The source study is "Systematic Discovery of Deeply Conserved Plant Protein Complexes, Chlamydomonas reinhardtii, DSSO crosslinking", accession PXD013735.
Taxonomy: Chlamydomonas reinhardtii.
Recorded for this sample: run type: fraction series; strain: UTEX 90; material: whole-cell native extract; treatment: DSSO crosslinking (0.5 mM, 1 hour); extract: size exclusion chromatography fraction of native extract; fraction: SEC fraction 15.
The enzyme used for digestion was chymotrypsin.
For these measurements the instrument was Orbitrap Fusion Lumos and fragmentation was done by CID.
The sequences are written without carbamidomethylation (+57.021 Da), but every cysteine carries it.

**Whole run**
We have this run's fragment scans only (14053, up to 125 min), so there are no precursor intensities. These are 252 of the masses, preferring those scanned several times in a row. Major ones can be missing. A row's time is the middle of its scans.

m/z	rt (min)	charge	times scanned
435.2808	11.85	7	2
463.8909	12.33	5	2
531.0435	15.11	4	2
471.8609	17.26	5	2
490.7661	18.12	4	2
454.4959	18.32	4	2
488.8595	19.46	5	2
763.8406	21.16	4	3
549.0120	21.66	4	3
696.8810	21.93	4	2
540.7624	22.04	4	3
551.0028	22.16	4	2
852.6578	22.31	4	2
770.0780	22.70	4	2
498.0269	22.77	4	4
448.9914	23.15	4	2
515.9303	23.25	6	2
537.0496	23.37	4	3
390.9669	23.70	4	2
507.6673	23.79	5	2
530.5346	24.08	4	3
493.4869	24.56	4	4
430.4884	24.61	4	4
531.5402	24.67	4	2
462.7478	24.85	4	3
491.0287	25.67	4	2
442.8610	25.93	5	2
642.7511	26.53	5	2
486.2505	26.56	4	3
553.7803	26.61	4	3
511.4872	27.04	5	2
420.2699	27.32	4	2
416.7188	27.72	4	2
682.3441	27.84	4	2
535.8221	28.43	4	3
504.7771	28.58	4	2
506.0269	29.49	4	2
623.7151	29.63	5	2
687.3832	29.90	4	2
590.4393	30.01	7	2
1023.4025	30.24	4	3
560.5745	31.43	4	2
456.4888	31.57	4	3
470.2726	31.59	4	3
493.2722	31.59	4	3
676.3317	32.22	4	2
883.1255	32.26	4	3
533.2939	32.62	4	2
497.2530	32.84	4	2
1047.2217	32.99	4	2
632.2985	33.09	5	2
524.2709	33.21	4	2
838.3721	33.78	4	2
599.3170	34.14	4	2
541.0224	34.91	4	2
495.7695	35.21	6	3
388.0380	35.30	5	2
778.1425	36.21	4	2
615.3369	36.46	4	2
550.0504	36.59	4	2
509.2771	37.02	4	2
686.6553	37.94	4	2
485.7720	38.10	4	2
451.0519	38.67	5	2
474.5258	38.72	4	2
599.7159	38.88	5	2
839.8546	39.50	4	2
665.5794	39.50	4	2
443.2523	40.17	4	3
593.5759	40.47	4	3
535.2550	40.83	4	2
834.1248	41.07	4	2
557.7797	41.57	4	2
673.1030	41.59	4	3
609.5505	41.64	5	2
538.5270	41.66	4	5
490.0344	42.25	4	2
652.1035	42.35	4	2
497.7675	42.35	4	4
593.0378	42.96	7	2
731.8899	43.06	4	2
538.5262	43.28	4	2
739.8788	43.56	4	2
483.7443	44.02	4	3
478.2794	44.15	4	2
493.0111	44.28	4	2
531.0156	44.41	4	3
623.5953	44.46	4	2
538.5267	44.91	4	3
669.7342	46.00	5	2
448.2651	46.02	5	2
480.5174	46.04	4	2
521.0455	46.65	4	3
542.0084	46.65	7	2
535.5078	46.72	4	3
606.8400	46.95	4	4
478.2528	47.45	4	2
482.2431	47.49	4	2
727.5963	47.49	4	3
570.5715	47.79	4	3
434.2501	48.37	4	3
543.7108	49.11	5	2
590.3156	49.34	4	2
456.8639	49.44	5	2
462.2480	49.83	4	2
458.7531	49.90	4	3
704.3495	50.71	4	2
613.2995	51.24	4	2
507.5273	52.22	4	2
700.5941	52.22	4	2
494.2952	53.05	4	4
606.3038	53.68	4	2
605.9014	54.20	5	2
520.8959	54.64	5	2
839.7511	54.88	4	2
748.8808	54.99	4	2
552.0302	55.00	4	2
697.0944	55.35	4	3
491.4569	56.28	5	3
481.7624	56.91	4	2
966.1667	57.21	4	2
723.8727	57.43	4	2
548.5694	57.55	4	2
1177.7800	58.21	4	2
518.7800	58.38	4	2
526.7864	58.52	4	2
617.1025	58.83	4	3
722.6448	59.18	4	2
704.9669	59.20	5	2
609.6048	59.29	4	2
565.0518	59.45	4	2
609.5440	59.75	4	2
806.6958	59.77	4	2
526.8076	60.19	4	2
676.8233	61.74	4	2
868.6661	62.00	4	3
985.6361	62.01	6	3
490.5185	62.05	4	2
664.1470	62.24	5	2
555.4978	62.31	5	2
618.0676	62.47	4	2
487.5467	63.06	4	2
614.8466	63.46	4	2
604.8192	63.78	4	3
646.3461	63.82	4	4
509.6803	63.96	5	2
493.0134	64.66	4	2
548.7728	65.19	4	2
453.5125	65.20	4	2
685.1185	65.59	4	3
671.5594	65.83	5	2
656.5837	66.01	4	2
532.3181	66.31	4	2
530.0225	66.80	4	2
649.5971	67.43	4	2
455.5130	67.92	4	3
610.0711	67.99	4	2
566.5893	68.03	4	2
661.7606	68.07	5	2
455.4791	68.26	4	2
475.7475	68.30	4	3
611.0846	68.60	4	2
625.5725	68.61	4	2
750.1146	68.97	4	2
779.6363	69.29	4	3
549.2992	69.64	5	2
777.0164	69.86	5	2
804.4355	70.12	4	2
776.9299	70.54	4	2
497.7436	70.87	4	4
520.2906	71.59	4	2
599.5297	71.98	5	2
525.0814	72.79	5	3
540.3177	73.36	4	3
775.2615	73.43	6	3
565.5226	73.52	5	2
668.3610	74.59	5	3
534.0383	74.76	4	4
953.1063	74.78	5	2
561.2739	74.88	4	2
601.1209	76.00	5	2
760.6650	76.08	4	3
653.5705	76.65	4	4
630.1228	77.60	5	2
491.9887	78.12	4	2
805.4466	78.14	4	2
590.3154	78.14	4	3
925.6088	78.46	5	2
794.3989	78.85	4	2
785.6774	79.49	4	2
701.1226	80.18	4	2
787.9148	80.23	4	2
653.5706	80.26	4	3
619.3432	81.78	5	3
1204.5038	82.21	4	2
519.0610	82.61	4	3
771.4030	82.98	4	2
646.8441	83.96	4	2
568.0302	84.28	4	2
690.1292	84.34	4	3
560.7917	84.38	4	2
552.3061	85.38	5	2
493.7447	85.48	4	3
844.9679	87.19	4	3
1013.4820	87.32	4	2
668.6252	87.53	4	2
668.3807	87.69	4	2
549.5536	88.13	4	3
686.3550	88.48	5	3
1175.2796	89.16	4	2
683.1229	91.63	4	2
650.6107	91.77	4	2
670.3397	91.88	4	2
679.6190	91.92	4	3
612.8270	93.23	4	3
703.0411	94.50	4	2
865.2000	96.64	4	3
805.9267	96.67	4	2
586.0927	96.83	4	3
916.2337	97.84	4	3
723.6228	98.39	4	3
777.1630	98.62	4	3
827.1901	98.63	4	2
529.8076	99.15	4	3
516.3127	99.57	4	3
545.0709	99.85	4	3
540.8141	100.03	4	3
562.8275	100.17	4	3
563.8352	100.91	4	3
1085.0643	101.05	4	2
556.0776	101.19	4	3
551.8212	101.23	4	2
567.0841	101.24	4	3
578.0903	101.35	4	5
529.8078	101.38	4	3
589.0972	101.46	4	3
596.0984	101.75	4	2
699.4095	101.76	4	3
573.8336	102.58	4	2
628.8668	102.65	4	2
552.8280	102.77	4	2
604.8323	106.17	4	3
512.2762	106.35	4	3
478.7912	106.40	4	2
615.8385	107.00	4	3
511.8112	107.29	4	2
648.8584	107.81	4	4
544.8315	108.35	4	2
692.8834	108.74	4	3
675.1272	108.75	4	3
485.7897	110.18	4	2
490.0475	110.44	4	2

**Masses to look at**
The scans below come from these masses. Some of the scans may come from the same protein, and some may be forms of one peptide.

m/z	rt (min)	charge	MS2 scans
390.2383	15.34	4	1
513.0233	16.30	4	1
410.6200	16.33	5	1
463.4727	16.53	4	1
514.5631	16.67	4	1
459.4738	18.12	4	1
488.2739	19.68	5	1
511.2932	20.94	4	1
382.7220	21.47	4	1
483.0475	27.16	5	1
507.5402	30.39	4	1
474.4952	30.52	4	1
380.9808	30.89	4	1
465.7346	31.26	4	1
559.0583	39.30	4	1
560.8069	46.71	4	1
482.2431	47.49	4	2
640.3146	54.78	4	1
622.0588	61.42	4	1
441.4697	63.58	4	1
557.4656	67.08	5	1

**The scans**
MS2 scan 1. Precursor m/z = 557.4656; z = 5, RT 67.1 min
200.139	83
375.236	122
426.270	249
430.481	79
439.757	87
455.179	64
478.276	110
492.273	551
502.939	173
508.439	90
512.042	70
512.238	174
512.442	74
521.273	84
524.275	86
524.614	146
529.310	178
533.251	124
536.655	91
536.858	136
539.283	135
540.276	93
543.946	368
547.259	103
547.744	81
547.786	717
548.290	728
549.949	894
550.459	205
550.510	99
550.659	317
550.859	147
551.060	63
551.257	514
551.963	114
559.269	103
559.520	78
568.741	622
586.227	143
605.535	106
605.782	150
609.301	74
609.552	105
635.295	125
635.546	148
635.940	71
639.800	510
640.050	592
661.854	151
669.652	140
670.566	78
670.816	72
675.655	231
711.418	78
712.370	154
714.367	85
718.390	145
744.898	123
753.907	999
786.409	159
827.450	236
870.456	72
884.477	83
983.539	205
Peptide matches:
1. NLHADAHDFDSHTSDLEEISRKVF: fairly high, 90%
Protein: Photosystem I P700 chlorophyll a apoprotein A1 (psaA, P12154)
What each peak is: 200.139 [a(2)], 375.236 [y(6)²⁺], 439.757 [y(7)²⁺], 512.042 [y(22)⁵⁺], 512.238 [y(22)⁵⁺ isotope], 512.442 [y(22)⁵⁺ 2nd isotope], 533.251 [b(5)-H2O], 549.949 [y(14)³⁺], 551.257 [b(5)], 568.741 [b(10)²⁺], 635.940 [b(17)³⁺], 661.854 [y(11)²⁺], 675.655 [y(17)³⁺], 712.370 [y(12)²⁺]

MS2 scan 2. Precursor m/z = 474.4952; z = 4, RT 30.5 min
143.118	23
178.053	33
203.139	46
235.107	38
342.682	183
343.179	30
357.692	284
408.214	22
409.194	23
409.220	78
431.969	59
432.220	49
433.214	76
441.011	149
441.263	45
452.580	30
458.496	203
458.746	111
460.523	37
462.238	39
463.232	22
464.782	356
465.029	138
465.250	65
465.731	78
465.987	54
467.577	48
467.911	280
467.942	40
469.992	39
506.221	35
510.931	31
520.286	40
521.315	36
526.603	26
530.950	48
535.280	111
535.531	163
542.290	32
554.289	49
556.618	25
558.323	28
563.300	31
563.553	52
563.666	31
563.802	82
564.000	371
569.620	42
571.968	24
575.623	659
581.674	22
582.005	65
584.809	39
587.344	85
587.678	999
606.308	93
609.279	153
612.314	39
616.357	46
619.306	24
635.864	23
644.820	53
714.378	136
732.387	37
Peptide matches:
1. GIGHSM[+15.9949]KEILEAHRGPF: fairly high, 90%
Protein: Photosystem I P700 chlorophyll a apoprotein A1 (psaA, P12154)
What each peak is: 143.118 [a(2)], 342.682 [y(6)²⁺], 431.969 [y(15)⁴⁺], 432.220 [y(15)⁴⁺ isotope], 458.496 [prec-CH4SO⁴⁺], 458.746 [prec-CH4SO⁴⁺ isotope], 469.992 [prec-H2O⁴⁺], 510.931 [y(13)³⁺], 520.286 [y(9)²⁺], 556.618 [y(14)³⁺], 575.623 [y(15)³⁺], 584.809 [y(10)²⁺], 606.308 [b(11)²⁺]

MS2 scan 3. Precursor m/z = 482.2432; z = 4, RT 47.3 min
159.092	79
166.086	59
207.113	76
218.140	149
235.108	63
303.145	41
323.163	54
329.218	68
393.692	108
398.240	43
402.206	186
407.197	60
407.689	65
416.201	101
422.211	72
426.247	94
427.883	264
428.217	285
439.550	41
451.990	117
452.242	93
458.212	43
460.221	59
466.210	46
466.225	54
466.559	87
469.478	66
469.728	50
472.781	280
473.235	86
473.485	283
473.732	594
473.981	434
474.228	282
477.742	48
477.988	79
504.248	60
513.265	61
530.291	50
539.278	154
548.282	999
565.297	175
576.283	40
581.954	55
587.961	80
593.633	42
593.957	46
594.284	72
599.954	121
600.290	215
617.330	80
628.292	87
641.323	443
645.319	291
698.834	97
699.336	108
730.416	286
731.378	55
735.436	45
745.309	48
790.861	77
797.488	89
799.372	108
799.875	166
Peptide matches:
1. KSISNDWEDHLAVKHF: high, 99%
Protein: Histidine kinase/HSP90-like ATPase domain-containing protein (CHLRE_09g386750v5, A8J1U1)
What each peak is: 159.092 [immonium W], 166.086 [y(1)], 303.145 [y(2)], 323.163 [b(6)²⁺], 329.218 [b(3)], 398.240 [b(4)-H2O], 407.197 [b(7)-H2O²⁺], 407.689 [b(7)-NH3²⁺], 416.201 [b(7)²⁺], 426.247 [y(7)²⁺], 427.883 [y(10)³⁺], 428.217 [y(10)³⁺ isotope], 466.225 [b(12)³⁺], 466.559 [b(12)³⁺ isotope], 477.742 [prec-H2O⁴⁺], 477.988 [prec-NH3⁴⁺], 513.265 [b(5)-NH3], 530.291 [b(5)], 539.278 [y(9)-H2O²⁺], 548.282 [y(9)²⁺], 599.954 [y(15)³⁺], 600.290 [y(15)³⁺ isotope], 628.292 [b(6)-NH3], 641.323 [y(10)²⁺], 645.319 [b(6)], 698.834 [b(12)²⁺], 699.336 [b(12)²⁺ isotope], 790.861 [y(13)-NH3²⁺], 799.372 [y(13)²⁺], 799.875 [y(13)²⁺ isotope]

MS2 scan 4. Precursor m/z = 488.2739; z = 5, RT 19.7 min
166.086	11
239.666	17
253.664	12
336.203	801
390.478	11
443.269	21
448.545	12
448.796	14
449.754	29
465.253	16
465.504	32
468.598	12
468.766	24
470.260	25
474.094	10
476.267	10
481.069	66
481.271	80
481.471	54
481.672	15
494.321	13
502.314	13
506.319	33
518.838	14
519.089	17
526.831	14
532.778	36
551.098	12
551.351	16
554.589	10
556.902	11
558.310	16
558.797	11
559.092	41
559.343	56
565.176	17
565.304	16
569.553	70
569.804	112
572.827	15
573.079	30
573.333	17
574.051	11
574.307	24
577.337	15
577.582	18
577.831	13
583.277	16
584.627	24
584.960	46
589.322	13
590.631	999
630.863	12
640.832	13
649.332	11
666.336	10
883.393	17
Peptide matches:
1. ERKKPHVNIGTIGHVDHGKTTL: low, 60%
Protein: Elongation factor Tu, chloroplastic (tufA, P17746), if the peptide is right
What each peak is: 532.778 [y(10)²⁺], 589.322 [y(11)²⁺], 630.863 [b(11)²⁺]

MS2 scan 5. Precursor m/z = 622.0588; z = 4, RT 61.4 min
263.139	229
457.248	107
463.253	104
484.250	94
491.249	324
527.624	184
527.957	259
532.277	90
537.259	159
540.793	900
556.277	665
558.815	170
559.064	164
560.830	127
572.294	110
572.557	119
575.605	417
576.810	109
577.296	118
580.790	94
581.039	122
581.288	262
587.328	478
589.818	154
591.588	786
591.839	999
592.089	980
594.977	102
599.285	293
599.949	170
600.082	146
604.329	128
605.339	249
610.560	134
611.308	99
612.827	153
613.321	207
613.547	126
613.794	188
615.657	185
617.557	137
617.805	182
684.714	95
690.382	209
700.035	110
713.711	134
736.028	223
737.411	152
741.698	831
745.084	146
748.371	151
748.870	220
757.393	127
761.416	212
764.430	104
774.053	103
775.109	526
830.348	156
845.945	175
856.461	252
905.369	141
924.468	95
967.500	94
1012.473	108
Peptide matches:
1. CGEVKESDLARLHNDAIKADPF: fairly high, 90%
Protein: FAD-binding domain-containing protein (CHLRE_16g690431v5, A8JAG1)
What each peak is: 263.139 [y(2)], 527.624 [y(14)³⁺], 527.957 [y(14)³⁺ isotope], 537.259 [b(14)³⁺], 575.605 [b(15)³⁺], 577.296 [y(5)], 594.977 [y(16)³⁺], 599.285 [b(16)³⁺], 617.557 [prec-H2O⁴⁺], 617.805 [prec-NH3⁴⁺], 690.382 [y(6)], 713.711 [y(19)³⁺], 741.698 [b(20)³⁺], 748.371 [b(13)²⁺], 748.870 [b(13)²⁺ isotope], 761.416 [y(7)], 774.053 [b(21)³⁺], 905.369 [b(8)]

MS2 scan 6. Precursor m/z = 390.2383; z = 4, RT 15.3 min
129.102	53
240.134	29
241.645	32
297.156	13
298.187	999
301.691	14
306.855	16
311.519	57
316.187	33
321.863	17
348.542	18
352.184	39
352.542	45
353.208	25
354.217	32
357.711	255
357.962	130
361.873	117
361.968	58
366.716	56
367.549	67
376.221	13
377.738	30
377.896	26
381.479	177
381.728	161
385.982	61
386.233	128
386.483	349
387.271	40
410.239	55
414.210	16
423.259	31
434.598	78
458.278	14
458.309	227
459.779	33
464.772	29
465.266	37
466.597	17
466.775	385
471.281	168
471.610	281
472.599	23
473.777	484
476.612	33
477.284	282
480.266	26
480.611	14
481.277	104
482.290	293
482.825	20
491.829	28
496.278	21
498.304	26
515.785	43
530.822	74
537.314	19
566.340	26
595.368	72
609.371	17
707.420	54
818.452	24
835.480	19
Peptide matches:
1. KQGLAKSIHHARVL: high, 99%
Protein: Uncharacterized protein (CHLRE_08g359750v5, A8JGF8)
What each peak is: 240.134 [b(2)-NH3], 297.156 [b(3)-NH3], 298.187 [y(5)²⁺], 311.519 [y(8)³⁺], 321.863 [b(9)³⁺], 354.217 [y(9)³⁺], 366.716 [y(6)²⁺], 367.549 [b(10)³⁺], 377.896 [y(10)³⁺], 385.982 [prec-NH3⁴⁺], 387.271 [y(3)], 410.239 [b(4)-NH3], 423.259 [y(7)²⁺], 434.598 [y(12)³⁺], 458.309 [y(4)], 466.775 [y(8)²⁺], 473.777 [b(9)-NH3²⁺], 477.284 [y(13)³⁺], 481.277 [b(5)-NH3], 482.290 [b(9)²⁺], 498.304 [b(5)], 530.822 [y(9)²⁺], 566.340 [y(10)²⁺], 595.368 [y(5)], 609.371 [b(6)-NH3]

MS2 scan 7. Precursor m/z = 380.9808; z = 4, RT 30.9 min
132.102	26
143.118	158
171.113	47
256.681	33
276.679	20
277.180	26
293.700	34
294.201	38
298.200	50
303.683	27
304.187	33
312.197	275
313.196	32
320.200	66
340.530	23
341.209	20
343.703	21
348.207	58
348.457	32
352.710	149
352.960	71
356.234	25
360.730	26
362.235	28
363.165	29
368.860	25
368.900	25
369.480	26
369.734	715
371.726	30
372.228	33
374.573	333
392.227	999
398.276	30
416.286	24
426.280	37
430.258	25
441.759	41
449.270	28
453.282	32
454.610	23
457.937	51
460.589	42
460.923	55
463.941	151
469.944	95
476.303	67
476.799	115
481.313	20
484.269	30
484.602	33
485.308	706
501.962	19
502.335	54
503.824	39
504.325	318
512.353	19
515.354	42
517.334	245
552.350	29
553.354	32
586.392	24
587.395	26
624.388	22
Peptide matches:
1. RLLREDVHRITL: fairly high, 90%
Protein: Coiled-coil domain-containing protein 39 (CCDC39, A8IQE0)
What each peak is: 132.102 [y(1)], 320.200 [y(5)²⁺], 340.530 [b(8)³⁺], 360.730 [y(6)-H2O²⁺], 369.734 [y(6)²⁺], 392.227 [b(6)²⁺], 430.258 [b(10)³⁺], 441.759 [b(7)²⁺], 463.941 [b(11)³⁺], 485.308 [y(4)-NH3], 502.335 [y(4)]

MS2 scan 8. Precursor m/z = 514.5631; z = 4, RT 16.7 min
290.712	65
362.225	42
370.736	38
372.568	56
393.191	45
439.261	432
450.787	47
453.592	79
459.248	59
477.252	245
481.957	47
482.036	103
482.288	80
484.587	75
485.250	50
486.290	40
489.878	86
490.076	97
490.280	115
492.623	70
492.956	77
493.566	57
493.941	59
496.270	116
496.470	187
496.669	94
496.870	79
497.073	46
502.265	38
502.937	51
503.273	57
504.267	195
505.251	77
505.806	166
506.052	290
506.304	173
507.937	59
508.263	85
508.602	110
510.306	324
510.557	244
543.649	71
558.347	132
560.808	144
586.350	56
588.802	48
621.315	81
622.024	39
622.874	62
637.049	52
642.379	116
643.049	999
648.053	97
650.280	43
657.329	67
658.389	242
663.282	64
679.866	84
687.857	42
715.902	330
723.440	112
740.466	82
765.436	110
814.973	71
Peptide matches:
1. KGIKVVDAESKQKVRKEL: high, 99%
Protein: Uncharacterized protein (CHLRE_06g306100v5, A0A2K3DRB9)
What each peak is: 362.225 [b(7)-NH3²⁺], 370.736 [b(7)²⁺], 372.568 [y(9)³⁺], 439.261 [y(11)³⁺], 450.787 [y(7)²⁺], 510.306 [prec-NH3⁴⁺], 510.557 [prec-NH3⁴⁺ isotope], 543.649 [y(14)³⁺], 558.347 [y(9)²⁺], 586.350 [y(15)³⁺], 622.874 [y(10)²⁺], 643.049 [y(17)³⁺], 658.389 [y(11)²⁺], 715.902 [y(12)²⁺], 723.440 [b(7)-NH3], 740.466 [b(7)], 765.436 [y(13)²⁺], 814.973 [y(14)²⁺]

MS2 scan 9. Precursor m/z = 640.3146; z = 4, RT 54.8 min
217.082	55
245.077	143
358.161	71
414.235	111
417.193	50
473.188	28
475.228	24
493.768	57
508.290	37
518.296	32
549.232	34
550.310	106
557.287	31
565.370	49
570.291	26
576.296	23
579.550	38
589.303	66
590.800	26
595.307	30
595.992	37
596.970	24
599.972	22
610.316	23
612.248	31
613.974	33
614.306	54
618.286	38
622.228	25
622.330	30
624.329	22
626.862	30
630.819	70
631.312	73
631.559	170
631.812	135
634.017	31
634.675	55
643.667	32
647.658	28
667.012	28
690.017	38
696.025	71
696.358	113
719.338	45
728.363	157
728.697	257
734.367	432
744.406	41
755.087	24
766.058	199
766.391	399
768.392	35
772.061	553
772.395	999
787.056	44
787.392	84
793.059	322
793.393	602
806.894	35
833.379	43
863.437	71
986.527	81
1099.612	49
Peptide matches:
1. DEIDSAPEEKARGITINTAHVEY: fairly high, 90%
Protein: Elongation factor Tu, chloroplastic (tufA, P17746)
What each peak is: 217.082 [a(2)], 245.077 [b(2)], 358.161 [b(3)], 417.193 [y(7)²⁺], 473.188 [b(4)], 549.232 [b(10)-NH3²⁺], 613.974 [b(17)³⁺], 614.306 [b(17)³⁺ isotope], 618.286 [y(5)], 647.658 [b(18)³⁺], 667.012 [y(18)³⁺], 696.025 [y(19)³⁺], 696.358 [y(19)³⁺ isotope], 719.338 [y(6)], 734.367 [y(20)³⁺], 772.061 [y(21)³⁺], 772.395 [y(21)³⁺ isotope], 793.059 [b(22)³⁺], 793.393 [b(22)³⁺ isotope], 806.894 [b(15)²⁺], 833.379 [y(7)], 863.437 [b(16)²⁺]

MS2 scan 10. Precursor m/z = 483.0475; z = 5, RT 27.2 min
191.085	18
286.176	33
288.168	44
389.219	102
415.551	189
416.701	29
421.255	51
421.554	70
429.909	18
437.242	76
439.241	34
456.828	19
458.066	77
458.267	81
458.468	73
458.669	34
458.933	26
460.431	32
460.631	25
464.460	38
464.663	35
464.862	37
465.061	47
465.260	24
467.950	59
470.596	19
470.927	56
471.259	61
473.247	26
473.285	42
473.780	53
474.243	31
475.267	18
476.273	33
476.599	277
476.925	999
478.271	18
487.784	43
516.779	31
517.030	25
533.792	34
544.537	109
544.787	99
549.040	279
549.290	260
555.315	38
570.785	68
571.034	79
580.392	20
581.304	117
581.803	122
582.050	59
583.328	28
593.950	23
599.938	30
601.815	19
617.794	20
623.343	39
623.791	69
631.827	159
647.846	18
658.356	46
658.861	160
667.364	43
Peptide matches:
1. SMEERKQEVEVHRDGLRAEL: low, 60%
Protein: Coiled-coil domain-containing protein 39 (CCDC39, A8IQE0), if the peptide is right
What each peak is: 191.085 [a(2)], 389.219 [y(10)³⁺], 465.260 [y(8)²⁺], 471.259 [y(4)-NH3], 533.792 [y(9)²⁺], 583.328 [y(10)²⁺], 623.791 [b(10)²⁺], 647.846 [y(11)²⁺]

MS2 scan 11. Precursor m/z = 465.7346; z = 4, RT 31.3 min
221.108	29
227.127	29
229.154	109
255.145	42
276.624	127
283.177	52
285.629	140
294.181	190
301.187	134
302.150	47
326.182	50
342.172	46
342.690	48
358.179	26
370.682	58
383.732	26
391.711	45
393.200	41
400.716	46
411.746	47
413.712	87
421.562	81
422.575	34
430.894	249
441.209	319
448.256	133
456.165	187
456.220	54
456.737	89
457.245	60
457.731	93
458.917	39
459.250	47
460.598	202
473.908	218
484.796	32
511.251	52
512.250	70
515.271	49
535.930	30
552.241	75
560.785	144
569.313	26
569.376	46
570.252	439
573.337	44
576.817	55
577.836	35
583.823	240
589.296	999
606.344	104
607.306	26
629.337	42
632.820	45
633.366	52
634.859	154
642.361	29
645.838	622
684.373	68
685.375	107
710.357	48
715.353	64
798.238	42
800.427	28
Peptide matches:
1. LEKRYSDEVGIEDAVH: fairly high, 90%
Protein: Proteasome subunit alpha type (CHLRE_08g373250v5, A8JEW4)
What each peak is: 221.108 [y(4)²⁺], 255.145 [y(2)], 276.624 [y(5)-H2O²⁺], 285.629 [y(5)²⁺], 326.182 [y(3)], 342.172 [y(6)²⁺], 370.682 [y(7)²⁺], 393.200 [b(10)³⁺], 430.894 [b(11)³⁺], 441.209 [y(4)], 473.908 [b(12)³⁺], 511.251 [b(8)²⁺], 512.250 [b(13)³⁺], 535.930 [b(14)³⁺], 552.241 [y(5)-H2O], 560.785 [b(9)²⁺], 570.252 [y(5)], 589.296 [b(10)²⁺], 645.838 [b(11)²⁺], 710.357 [b(12)²⁺]

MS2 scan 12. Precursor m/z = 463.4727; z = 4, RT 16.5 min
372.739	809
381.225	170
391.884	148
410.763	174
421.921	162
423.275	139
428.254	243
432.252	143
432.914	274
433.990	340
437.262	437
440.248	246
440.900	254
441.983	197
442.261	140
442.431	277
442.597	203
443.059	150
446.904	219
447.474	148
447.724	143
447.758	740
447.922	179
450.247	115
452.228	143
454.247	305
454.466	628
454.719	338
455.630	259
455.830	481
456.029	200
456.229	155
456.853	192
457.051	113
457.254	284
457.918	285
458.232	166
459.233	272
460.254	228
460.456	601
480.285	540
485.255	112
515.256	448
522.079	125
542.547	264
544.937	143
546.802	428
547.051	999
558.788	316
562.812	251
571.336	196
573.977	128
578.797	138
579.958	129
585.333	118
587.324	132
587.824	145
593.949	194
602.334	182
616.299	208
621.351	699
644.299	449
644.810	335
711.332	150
Peptide matches:
1. AM[+15.9949]RSTGDFSKQSTKQY: fairly high, 90%
Protein: FAD-binding domain-containing protein (CHLRE_16g690431v5, A8JAG1)
What each peak is: 447.474 [prec-CH4SO⁴⁺], 447.724 [prec-CH4SO⁴⁺ isotope], 485.255 [y(8)²⁺], 544.937 [y(14)³⁺], 558.788 [y(9)²⁺], 593.949 [y(15)³⁺], 616.299 [y(10)²⁺], 644.810 [y(11)²⁺]

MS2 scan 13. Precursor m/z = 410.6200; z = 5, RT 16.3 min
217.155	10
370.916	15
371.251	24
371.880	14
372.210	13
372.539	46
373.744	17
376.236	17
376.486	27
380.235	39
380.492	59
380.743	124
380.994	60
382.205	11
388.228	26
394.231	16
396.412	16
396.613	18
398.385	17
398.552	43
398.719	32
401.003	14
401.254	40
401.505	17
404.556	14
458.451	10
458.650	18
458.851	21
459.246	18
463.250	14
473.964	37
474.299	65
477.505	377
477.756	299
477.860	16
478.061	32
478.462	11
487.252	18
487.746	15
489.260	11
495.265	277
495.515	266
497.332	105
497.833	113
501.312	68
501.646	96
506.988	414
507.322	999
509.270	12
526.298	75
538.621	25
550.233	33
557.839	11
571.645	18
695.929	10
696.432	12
Peptide matches:
1. AAGHVAGKGEVVAHAERRYA: low, 60%
Protein: YbaK/aminoacyl-tRNA synthetase-associated domain-containing protein (CHLRE_10g425950v5, A0A2K3D9I0), if the peptide is right
What each peak is: 382.205 [y(18)⁵⁺], 396.412 [y(19)⁵⁺], 396.613 [y(19)⁵⁺ isotope], 487.252 [y(8)²⁺], 489.260 [b(11)²⁺], 538.621 [y(15)³⁺], 571.645 [y(16)³⁺]

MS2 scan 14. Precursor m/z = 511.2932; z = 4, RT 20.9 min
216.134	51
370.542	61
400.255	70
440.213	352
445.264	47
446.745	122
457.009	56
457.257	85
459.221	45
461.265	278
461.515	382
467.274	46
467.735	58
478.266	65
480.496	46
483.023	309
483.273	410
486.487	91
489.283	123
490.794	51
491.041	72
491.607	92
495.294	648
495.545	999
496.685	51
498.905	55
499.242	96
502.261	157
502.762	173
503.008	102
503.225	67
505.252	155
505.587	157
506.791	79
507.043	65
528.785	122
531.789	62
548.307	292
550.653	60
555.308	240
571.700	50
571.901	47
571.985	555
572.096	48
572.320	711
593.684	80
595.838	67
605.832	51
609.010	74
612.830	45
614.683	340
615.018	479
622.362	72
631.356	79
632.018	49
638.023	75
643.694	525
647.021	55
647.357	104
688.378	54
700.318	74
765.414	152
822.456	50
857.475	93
Peptide matches:
1. ISKAIGPNAKIERM[+15.9949]RAASL: high, 99%
Protein: FAD-binding domain-containing protein (CHLRE_16g690431v5, A8JAG1)
What each peak is: 400.255 [b(4)], 461.265 [y(17)⁴⁺], 461.515 [y(17)⁴⁺ isotope], 483.023 [y(18)⁴⁺], 483.273 [y(18)⁴⁺ isotope], 490.794 [b(10)²⁺], 491.607 [y(13)³⁺], 495.294 [prec-CH4SO⁴⁺], 495.545 [prec-CH4SO⁴⁺ isotope], 506.791 [prec-H2O⁴⁺], 507.043 [prec-H2O⁴⁺ isotope], 531.789 [y(9)²⁺], 548.307 [y(15)³⁺], 571.985 [y(16)³⁺], 572.320 [y(16)³⁺ isotope], 595.838 [y(10)²⁺], 614.683 [y(17)³⁺], 615.018 [y(17)³⁺ isotope], 631.356 [y(11)²⁺], 643.694 [y(18)³⁺], 688.378 [y(12)²⁺], 765.414 [y(14)²⁺], 857.475 [y(16)²⁺]

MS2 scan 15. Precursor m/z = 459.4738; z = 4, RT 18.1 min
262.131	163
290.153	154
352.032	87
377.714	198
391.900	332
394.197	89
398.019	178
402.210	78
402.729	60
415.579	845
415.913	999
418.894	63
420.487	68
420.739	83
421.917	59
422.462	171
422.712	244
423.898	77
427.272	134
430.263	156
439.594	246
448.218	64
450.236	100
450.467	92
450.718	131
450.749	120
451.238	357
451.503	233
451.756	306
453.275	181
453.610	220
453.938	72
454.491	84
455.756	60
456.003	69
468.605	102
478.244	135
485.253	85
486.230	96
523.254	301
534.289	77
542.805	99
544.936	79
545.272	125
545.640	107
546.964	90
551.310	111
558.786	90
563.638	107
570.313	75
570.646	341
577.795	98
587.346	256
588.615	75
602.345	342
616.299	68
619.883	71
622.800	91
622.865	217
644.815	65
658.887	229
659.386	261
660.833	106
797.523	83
Against scan 12, the neutral mass is about 16.00 Da lighter. Recurring here: that scan's y(8)²⁺, y(9)²⁺, y(10)²⁺, y(11)²⁺ and y(14)³⁺. Shifted by that mass, divided by the ion's charge: scan 12's y(15)³⁺ to 588.615.
Peptide matches:
1. AMRSTGDFSKQSTKQY: fairly high, 90%
Protein: FAD-binding domain-containing protein (CHLRE_16g690431v5, A8JAG1)
What each peak is: 485.253 [y(8)²⁺], 544.936 [y(14)³⁺], 545.272 [y(14)³⁺ isotope], 558.786 [y(9)²⁺], 588.615 [y(15)³⁺], 616.299 [y(10)²⁺], 644.815 [y(11)²⁺]

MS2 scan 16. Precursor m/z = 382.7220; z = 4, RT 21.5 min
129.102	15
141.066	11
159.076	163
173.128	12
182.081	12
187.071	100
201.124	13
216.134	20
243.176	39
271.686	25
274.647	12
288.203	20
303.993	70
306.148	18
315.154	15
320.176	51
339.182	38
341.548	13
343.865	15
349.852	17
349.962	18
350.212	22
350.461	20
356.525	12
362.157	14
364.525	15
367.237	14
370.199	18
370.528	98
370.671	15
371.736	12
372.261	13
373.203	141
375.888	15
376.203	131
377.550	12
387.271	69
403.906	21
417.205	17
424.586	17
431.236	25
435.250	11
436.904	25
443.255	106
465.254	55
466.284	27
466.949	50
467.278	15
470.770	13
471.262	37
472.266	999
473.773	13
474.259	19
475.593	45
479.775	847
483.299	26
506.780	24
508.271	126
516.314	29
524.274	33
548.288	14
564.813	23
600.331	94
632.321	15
Compared with scan 14, this peptide measures about 514.28 Da lighter. Shifted by that mass, divided by the ion's charge: that scan's y(9)²⁺ to 274.647 (y(4)²⁺ here), y(12)²⁺ to 431.236 (y(7)²⁺ here), y(13)³⁺ to 320.176 (y(8)³⁺ here), y(14)²⁺ to 508.271 (y(9)²⁺ here), y(16)²⁺ to 600.331 (y(11)²⁺ here).
Peptide matches:
1. ISKAIGPNAKIERM: high, 99%
Protein: FAD-binding domain-containing protein (CHLRE_16g690431v5, A8JAG1)
What each peak is: 173.128 [a(2)], 201.124 [b(2)], 274.647 [y(4)²⁺], 320.176 [y(8)³⁺], 339.182 [y(9)³⁺], 431.236 [y(7)²⁺], 443.255 [y(12)³⁺], 472.266 [y(13)³⁺], 508.271 [y(9)²⁺], 548.288 [y(4)], 564.813 [y(10)²⁺], 600.331 [y(11)²⁺]

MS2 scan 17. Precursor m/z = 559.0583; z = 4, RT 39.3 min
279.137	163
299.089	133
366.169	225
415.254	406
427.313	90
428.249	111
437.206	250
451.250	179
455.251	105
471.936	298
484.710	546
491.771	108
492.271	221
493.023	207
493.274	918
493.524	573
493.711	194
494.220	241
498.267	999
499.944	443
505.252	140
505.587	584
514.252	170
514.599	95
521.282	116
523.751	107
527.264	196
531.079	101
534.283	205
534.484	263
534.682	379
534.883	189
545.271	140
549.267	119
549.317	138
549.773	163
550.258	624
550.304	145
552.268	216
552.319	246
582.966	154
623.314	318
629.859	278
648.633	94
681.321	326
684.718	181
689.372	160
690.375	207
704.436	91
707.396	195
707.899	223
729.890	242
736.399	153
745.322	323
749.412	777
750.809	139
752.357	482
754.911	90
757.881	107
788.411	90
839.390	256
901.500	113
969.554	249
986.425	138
Peptide matches:
1. THVDVAIPANNKGKHSIGVLY: low, 55%
Protein: Small ribosomal subunit protein uS2 (CHLREDRAFT_126059, A8IB25), if the peptide is right
What each peak is: 451.250 [y(4)], 499.944 [y(14)³⁺], 623.314 [b(6)], 684.718 [b(20)³⁺], 736.399 [b(7)], 749.412 [y(14)²⁺]

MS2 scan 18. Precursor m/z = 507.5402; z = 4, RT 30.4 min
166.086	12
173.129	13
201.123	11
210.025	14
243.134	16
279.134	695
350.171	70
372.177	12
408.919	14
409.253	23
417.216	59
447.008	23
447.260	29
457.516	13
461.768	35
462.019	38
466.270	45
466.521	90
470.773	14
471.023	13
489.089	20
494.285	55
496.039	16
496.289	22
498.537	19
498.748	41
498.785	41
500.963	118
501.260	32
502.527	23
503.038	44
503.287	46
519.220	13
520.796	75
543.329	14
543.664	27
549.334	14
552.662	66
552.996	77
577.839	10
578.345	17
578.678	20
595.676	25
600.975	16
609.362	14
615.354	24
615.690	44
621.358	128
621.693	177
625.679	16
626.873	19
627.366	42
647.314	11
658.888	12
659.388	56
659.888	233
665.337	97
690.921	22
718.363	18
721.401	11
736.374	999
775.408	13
Peptide matches:
1. LEERRIKDLVKKHSEF: fairly high, 90%
Protein: Histidine kinase/HSP90-like ATPase domain-containing protein (CHLRE_09g386750v5, A8J1U1)
What each peak is: 166.086 [y(1)], 243.134 [b(2)], 372.177 [b(3)], 447.008 [y(14)⁴⁺], 447.260 [y(14)⁴⁺ isotope], 494.285 [y(8)²⁺], 503.038 [prec-H2O⁴⁺], 503.287 [prec-NH3⁴⁺], 519.220 [y(4)], 520.796 [b(8)²⁺], 549.334 [b(13)³⁺], 552.662 [y(13)³⁺], 552.996 [y(13)³⁺ isotope], 578.345 [b(14)³⁺], 578.678 [b(14)³⁺ isotope], 595.676 [y(14)³⁺], 621.358 [b(15)³⁺], 621.693 [b(15)³⁺ isotope], 626.873 [b(10)²⁺], 647.314 [y(5)], 690.921 [b(11)²⁺], 775.408 [y(6)]

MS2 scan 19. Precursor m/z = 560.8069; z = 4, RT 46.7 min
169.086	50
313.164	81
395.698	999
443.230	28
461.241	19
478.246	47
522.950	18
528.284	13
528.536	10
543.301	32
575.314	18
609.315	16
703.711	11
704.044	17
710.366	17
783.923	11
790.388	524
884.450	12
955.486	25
Peptide matches:
1. KARRADEAAIAGDIQVSEARL: low, 60%
Protein: Coiled-coil domain-containing protein 39 (CCDC39, A8IQE0), if the peptide is right
What each peak is: 522.950 [b(15)³⁺], 575.314 [y(5)], 703.711 [b(20)³⁺], 704.044 [b(20)³⁺ isotope], 783.923 [b(15)²⁺]

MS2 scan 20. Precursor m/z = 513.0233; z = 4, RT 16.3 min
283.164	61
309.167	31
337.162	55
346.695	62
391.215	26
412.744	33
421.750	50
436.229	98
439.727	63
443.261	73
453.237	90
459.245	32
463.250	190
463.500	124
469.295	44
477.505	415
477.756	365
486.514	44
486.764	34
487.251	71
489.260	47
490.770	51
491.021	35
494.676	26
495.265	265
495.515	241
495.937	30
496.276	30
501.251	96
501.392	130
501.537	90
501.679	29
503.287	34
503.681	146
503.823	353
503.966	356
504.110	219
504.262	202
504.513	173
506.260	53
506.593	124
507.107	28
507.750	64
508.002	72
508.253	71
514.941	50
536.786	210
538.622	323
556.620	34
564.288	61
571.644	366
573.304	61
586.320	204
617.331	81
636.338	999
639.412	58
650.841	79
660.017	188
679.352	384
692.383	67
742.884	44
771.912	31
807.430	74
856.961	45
Peptide matches:
1. AAGHVAGKGEVVAHAERRYA: high, 99%
Protein: YbaK/aminoacyl-tRNA synthetase-associated domain-containing protein (CHLRE_10g425950v5, A0A2K3D9I0)
What each peak is: 283.164 [y(4)²⁺], 309.167 [a(4)], 337.162 [b(4)], 346.695 [b(8)²⁺], 391.215 [y(10)³⁺], 436.229 [b(5)], 439.727 [b(10)²⁺], 453.237 [y(12)³⁺], 463.250 [y(17)⁴⁺], 463.500 [y(17)⁴⁺ isotope], 477.505 [y(18)⁴⁺], 477.756 [y(18)⁴⁺ isotope], 487.251 [y(8)²⁺], 489.260 [b(11)²⁺], 495.265 [y(19)⁴⁺], 495.515 [y(19)⁴⁺ isotope], 495.937 [y(13)³⁺], 496.276 [y(13)³⁺ isotope], 514.941 [y(14)³⁺], 536.786 [y(9)²⁺], 538.622 [y(15)³⁺], 564.288 [b(7)], 571.644 [y(16)³⁺], 586.320 [y(10)²⁺], 617.331 [y(17)³⁺], 636.338 [y(18)³⁺], 650.841 [y(11)²⁺], 660.017 [y(19)³⁺], 679.352 [y(12)²⁺], 692.383 [b(8)], 742.884 [b(16)²⁺], 771.912 [y(14)²⁺], 807.430 [y(15)²⁺], 856.961 [y(16)²⁺]

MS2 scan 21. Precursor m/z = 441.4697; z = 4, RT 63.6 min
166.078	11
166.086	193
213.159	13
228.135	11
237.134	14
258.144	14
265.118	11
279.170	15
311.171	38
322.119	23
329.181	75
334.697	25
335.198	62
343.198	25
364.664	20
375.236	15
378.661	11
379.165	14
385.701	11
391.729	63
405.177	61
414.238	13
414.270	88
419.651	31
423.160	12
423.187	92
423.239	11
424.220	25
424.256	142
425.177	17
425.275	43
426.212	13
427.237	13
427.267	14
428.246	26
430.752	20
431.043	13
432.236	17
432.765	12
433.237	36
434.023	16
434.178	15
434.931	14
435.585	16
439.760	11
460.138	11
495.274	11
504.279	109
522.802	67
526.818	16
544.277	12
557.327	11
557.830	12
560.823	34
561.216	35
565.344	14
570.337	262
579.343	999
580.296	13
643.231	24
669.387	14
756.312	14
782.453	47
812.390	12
Peptide matches:
1. DSHTSDLEEISRKVF: fairly high, 90%
Protein: Photosystem I P700 chlorophyll a apoprotein A1 (psaA, P12154)
What each peak is: 166.086 [y(1)], 322.119 [b(6)²⁺], 375.236 [y(6)²⁺], 378.661 [b(7)²⁺], 423.160 [b(4)-H2O], 430.752 [y(7)-H2O²⁺], 434.178 [b(8)-H2O²⁺], 439.760 [y(7)²⁺], 495.274 [y(8)-H2O²⁺], 504.279 [y(8)²⁺], 560.823 [y(9)²⁺], 643.231 [b(6)], 756.312 [b(7)]

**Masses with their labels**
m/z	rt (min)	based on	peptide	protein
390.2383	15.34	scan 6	KQGLAKSIHHARVL	Uncharacterized protein (A8JGF8)
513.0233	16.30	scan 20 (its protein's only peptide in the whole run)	AAGHVAGKGEVVAHAERRYA	YbaK/aminoacyl-tRNA synthetase-associated domain-containing protein (A0A2K3D9I0) (rests on one peptide)
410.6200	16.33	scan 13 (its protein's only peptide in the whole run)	AAGHVAGKGEVVAHAERRYA (uncertain)	YbaK/aminoacyl-tRNA synthetase-associated domain-containing protein (A0A2K3D9I0), if the peptide is right (rests on one peptide)
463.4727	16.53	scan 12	AM[+15.9949]RSTGDFSKQSTKQY	FAD-binding domain-containing protein (A8JAG1)
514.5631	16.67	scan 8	KGIKVVDAESKQKVRKEL	Uncharacterized protein (A0A2K3DRB9)
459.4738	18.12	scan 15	AMRSTGDFSKQSTKQY	FAD-binding domain-containing protein (A8JAG1)
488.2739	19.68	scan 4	ERKKPHVNIGTIGHVDHGKTTL (uncertain)	tufA, if the peptide is right
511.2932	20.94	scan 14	ISKAIGPNAKIERM[+15.9949]RAASL	FAD-binding domain-containing protein (A8JAG1)
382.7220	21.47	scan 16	ISKAIGPNAKIERM	FAD-binding domain-containing protein (A8JAG1)
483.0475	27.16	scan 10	SMEERKQEVEVHRDGLRAEL (uncertain)	CCDC39, if the peptide is right
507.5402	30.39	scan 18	LEERRIKDLVKKHSEF	Histidine kinase/HSP90-like ATPase domain-containing protein (A8J1U1)
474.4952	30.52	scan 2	GIGHSM[+15.9949]KEILEAHRGPF	psaA
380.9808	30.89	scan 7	RLLREDVHRITL	CCDC39
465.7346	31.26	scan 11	LEKRYSDEVGIEDAVH	Proteasome subunit alpha type (A8JEW4)
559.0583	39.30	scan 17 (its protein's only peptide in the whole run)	THVDVAIPANNKGKHSIGVLY (uncertain)	CHLREDRAFT_126059, if the peptide is right (rests on one peptide)
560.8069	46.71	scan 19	KARRADEAAIAGDIQVSEARL (uncertain)	CCDC39, if the peptide is right
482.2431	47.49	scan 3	KSISNDWEDHLAVKHF	Histidine kinase/HSP90-like ATPase domain-containing protein (A8J1U1)
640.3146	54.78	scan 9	DEIDSAPEEKARGITINTAHVEY	tufA
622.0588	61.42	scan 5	CGEVKESDLARLHNDAIKADPF	FAD-binding domain-containing protein (A8JAG1)
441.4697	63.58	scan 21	DSHTSDLEEISRKVF	psaA
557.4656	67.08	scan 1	NLHADAHDFDSHTSDLEEISRKVF	psaA

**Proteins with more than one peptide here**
- Scans 1, 2 and 21: 3 peptides of Photosystem I P700 chlorophyll a apoprotein A1 (psaA, P12154). These scans cover residues 51-74 and 317-333 of its 751 residues.
- Scans 3 and 18: 2 peptides of Histidine kinase/HSP90-like ATPase domain-containing protein (CHLRE_09g386750v5, A8J1U1). These scans cover residues 189-204 and 287-302 of its 705 residues.
- Scans 5, 12, 14, 15 and 16: 4 peptides of FAD-binding domain-containing protein (CHLRE_16g690431v5, A8JAG1). These scans cover residues 293-333 and 382-397 of its 494 residues.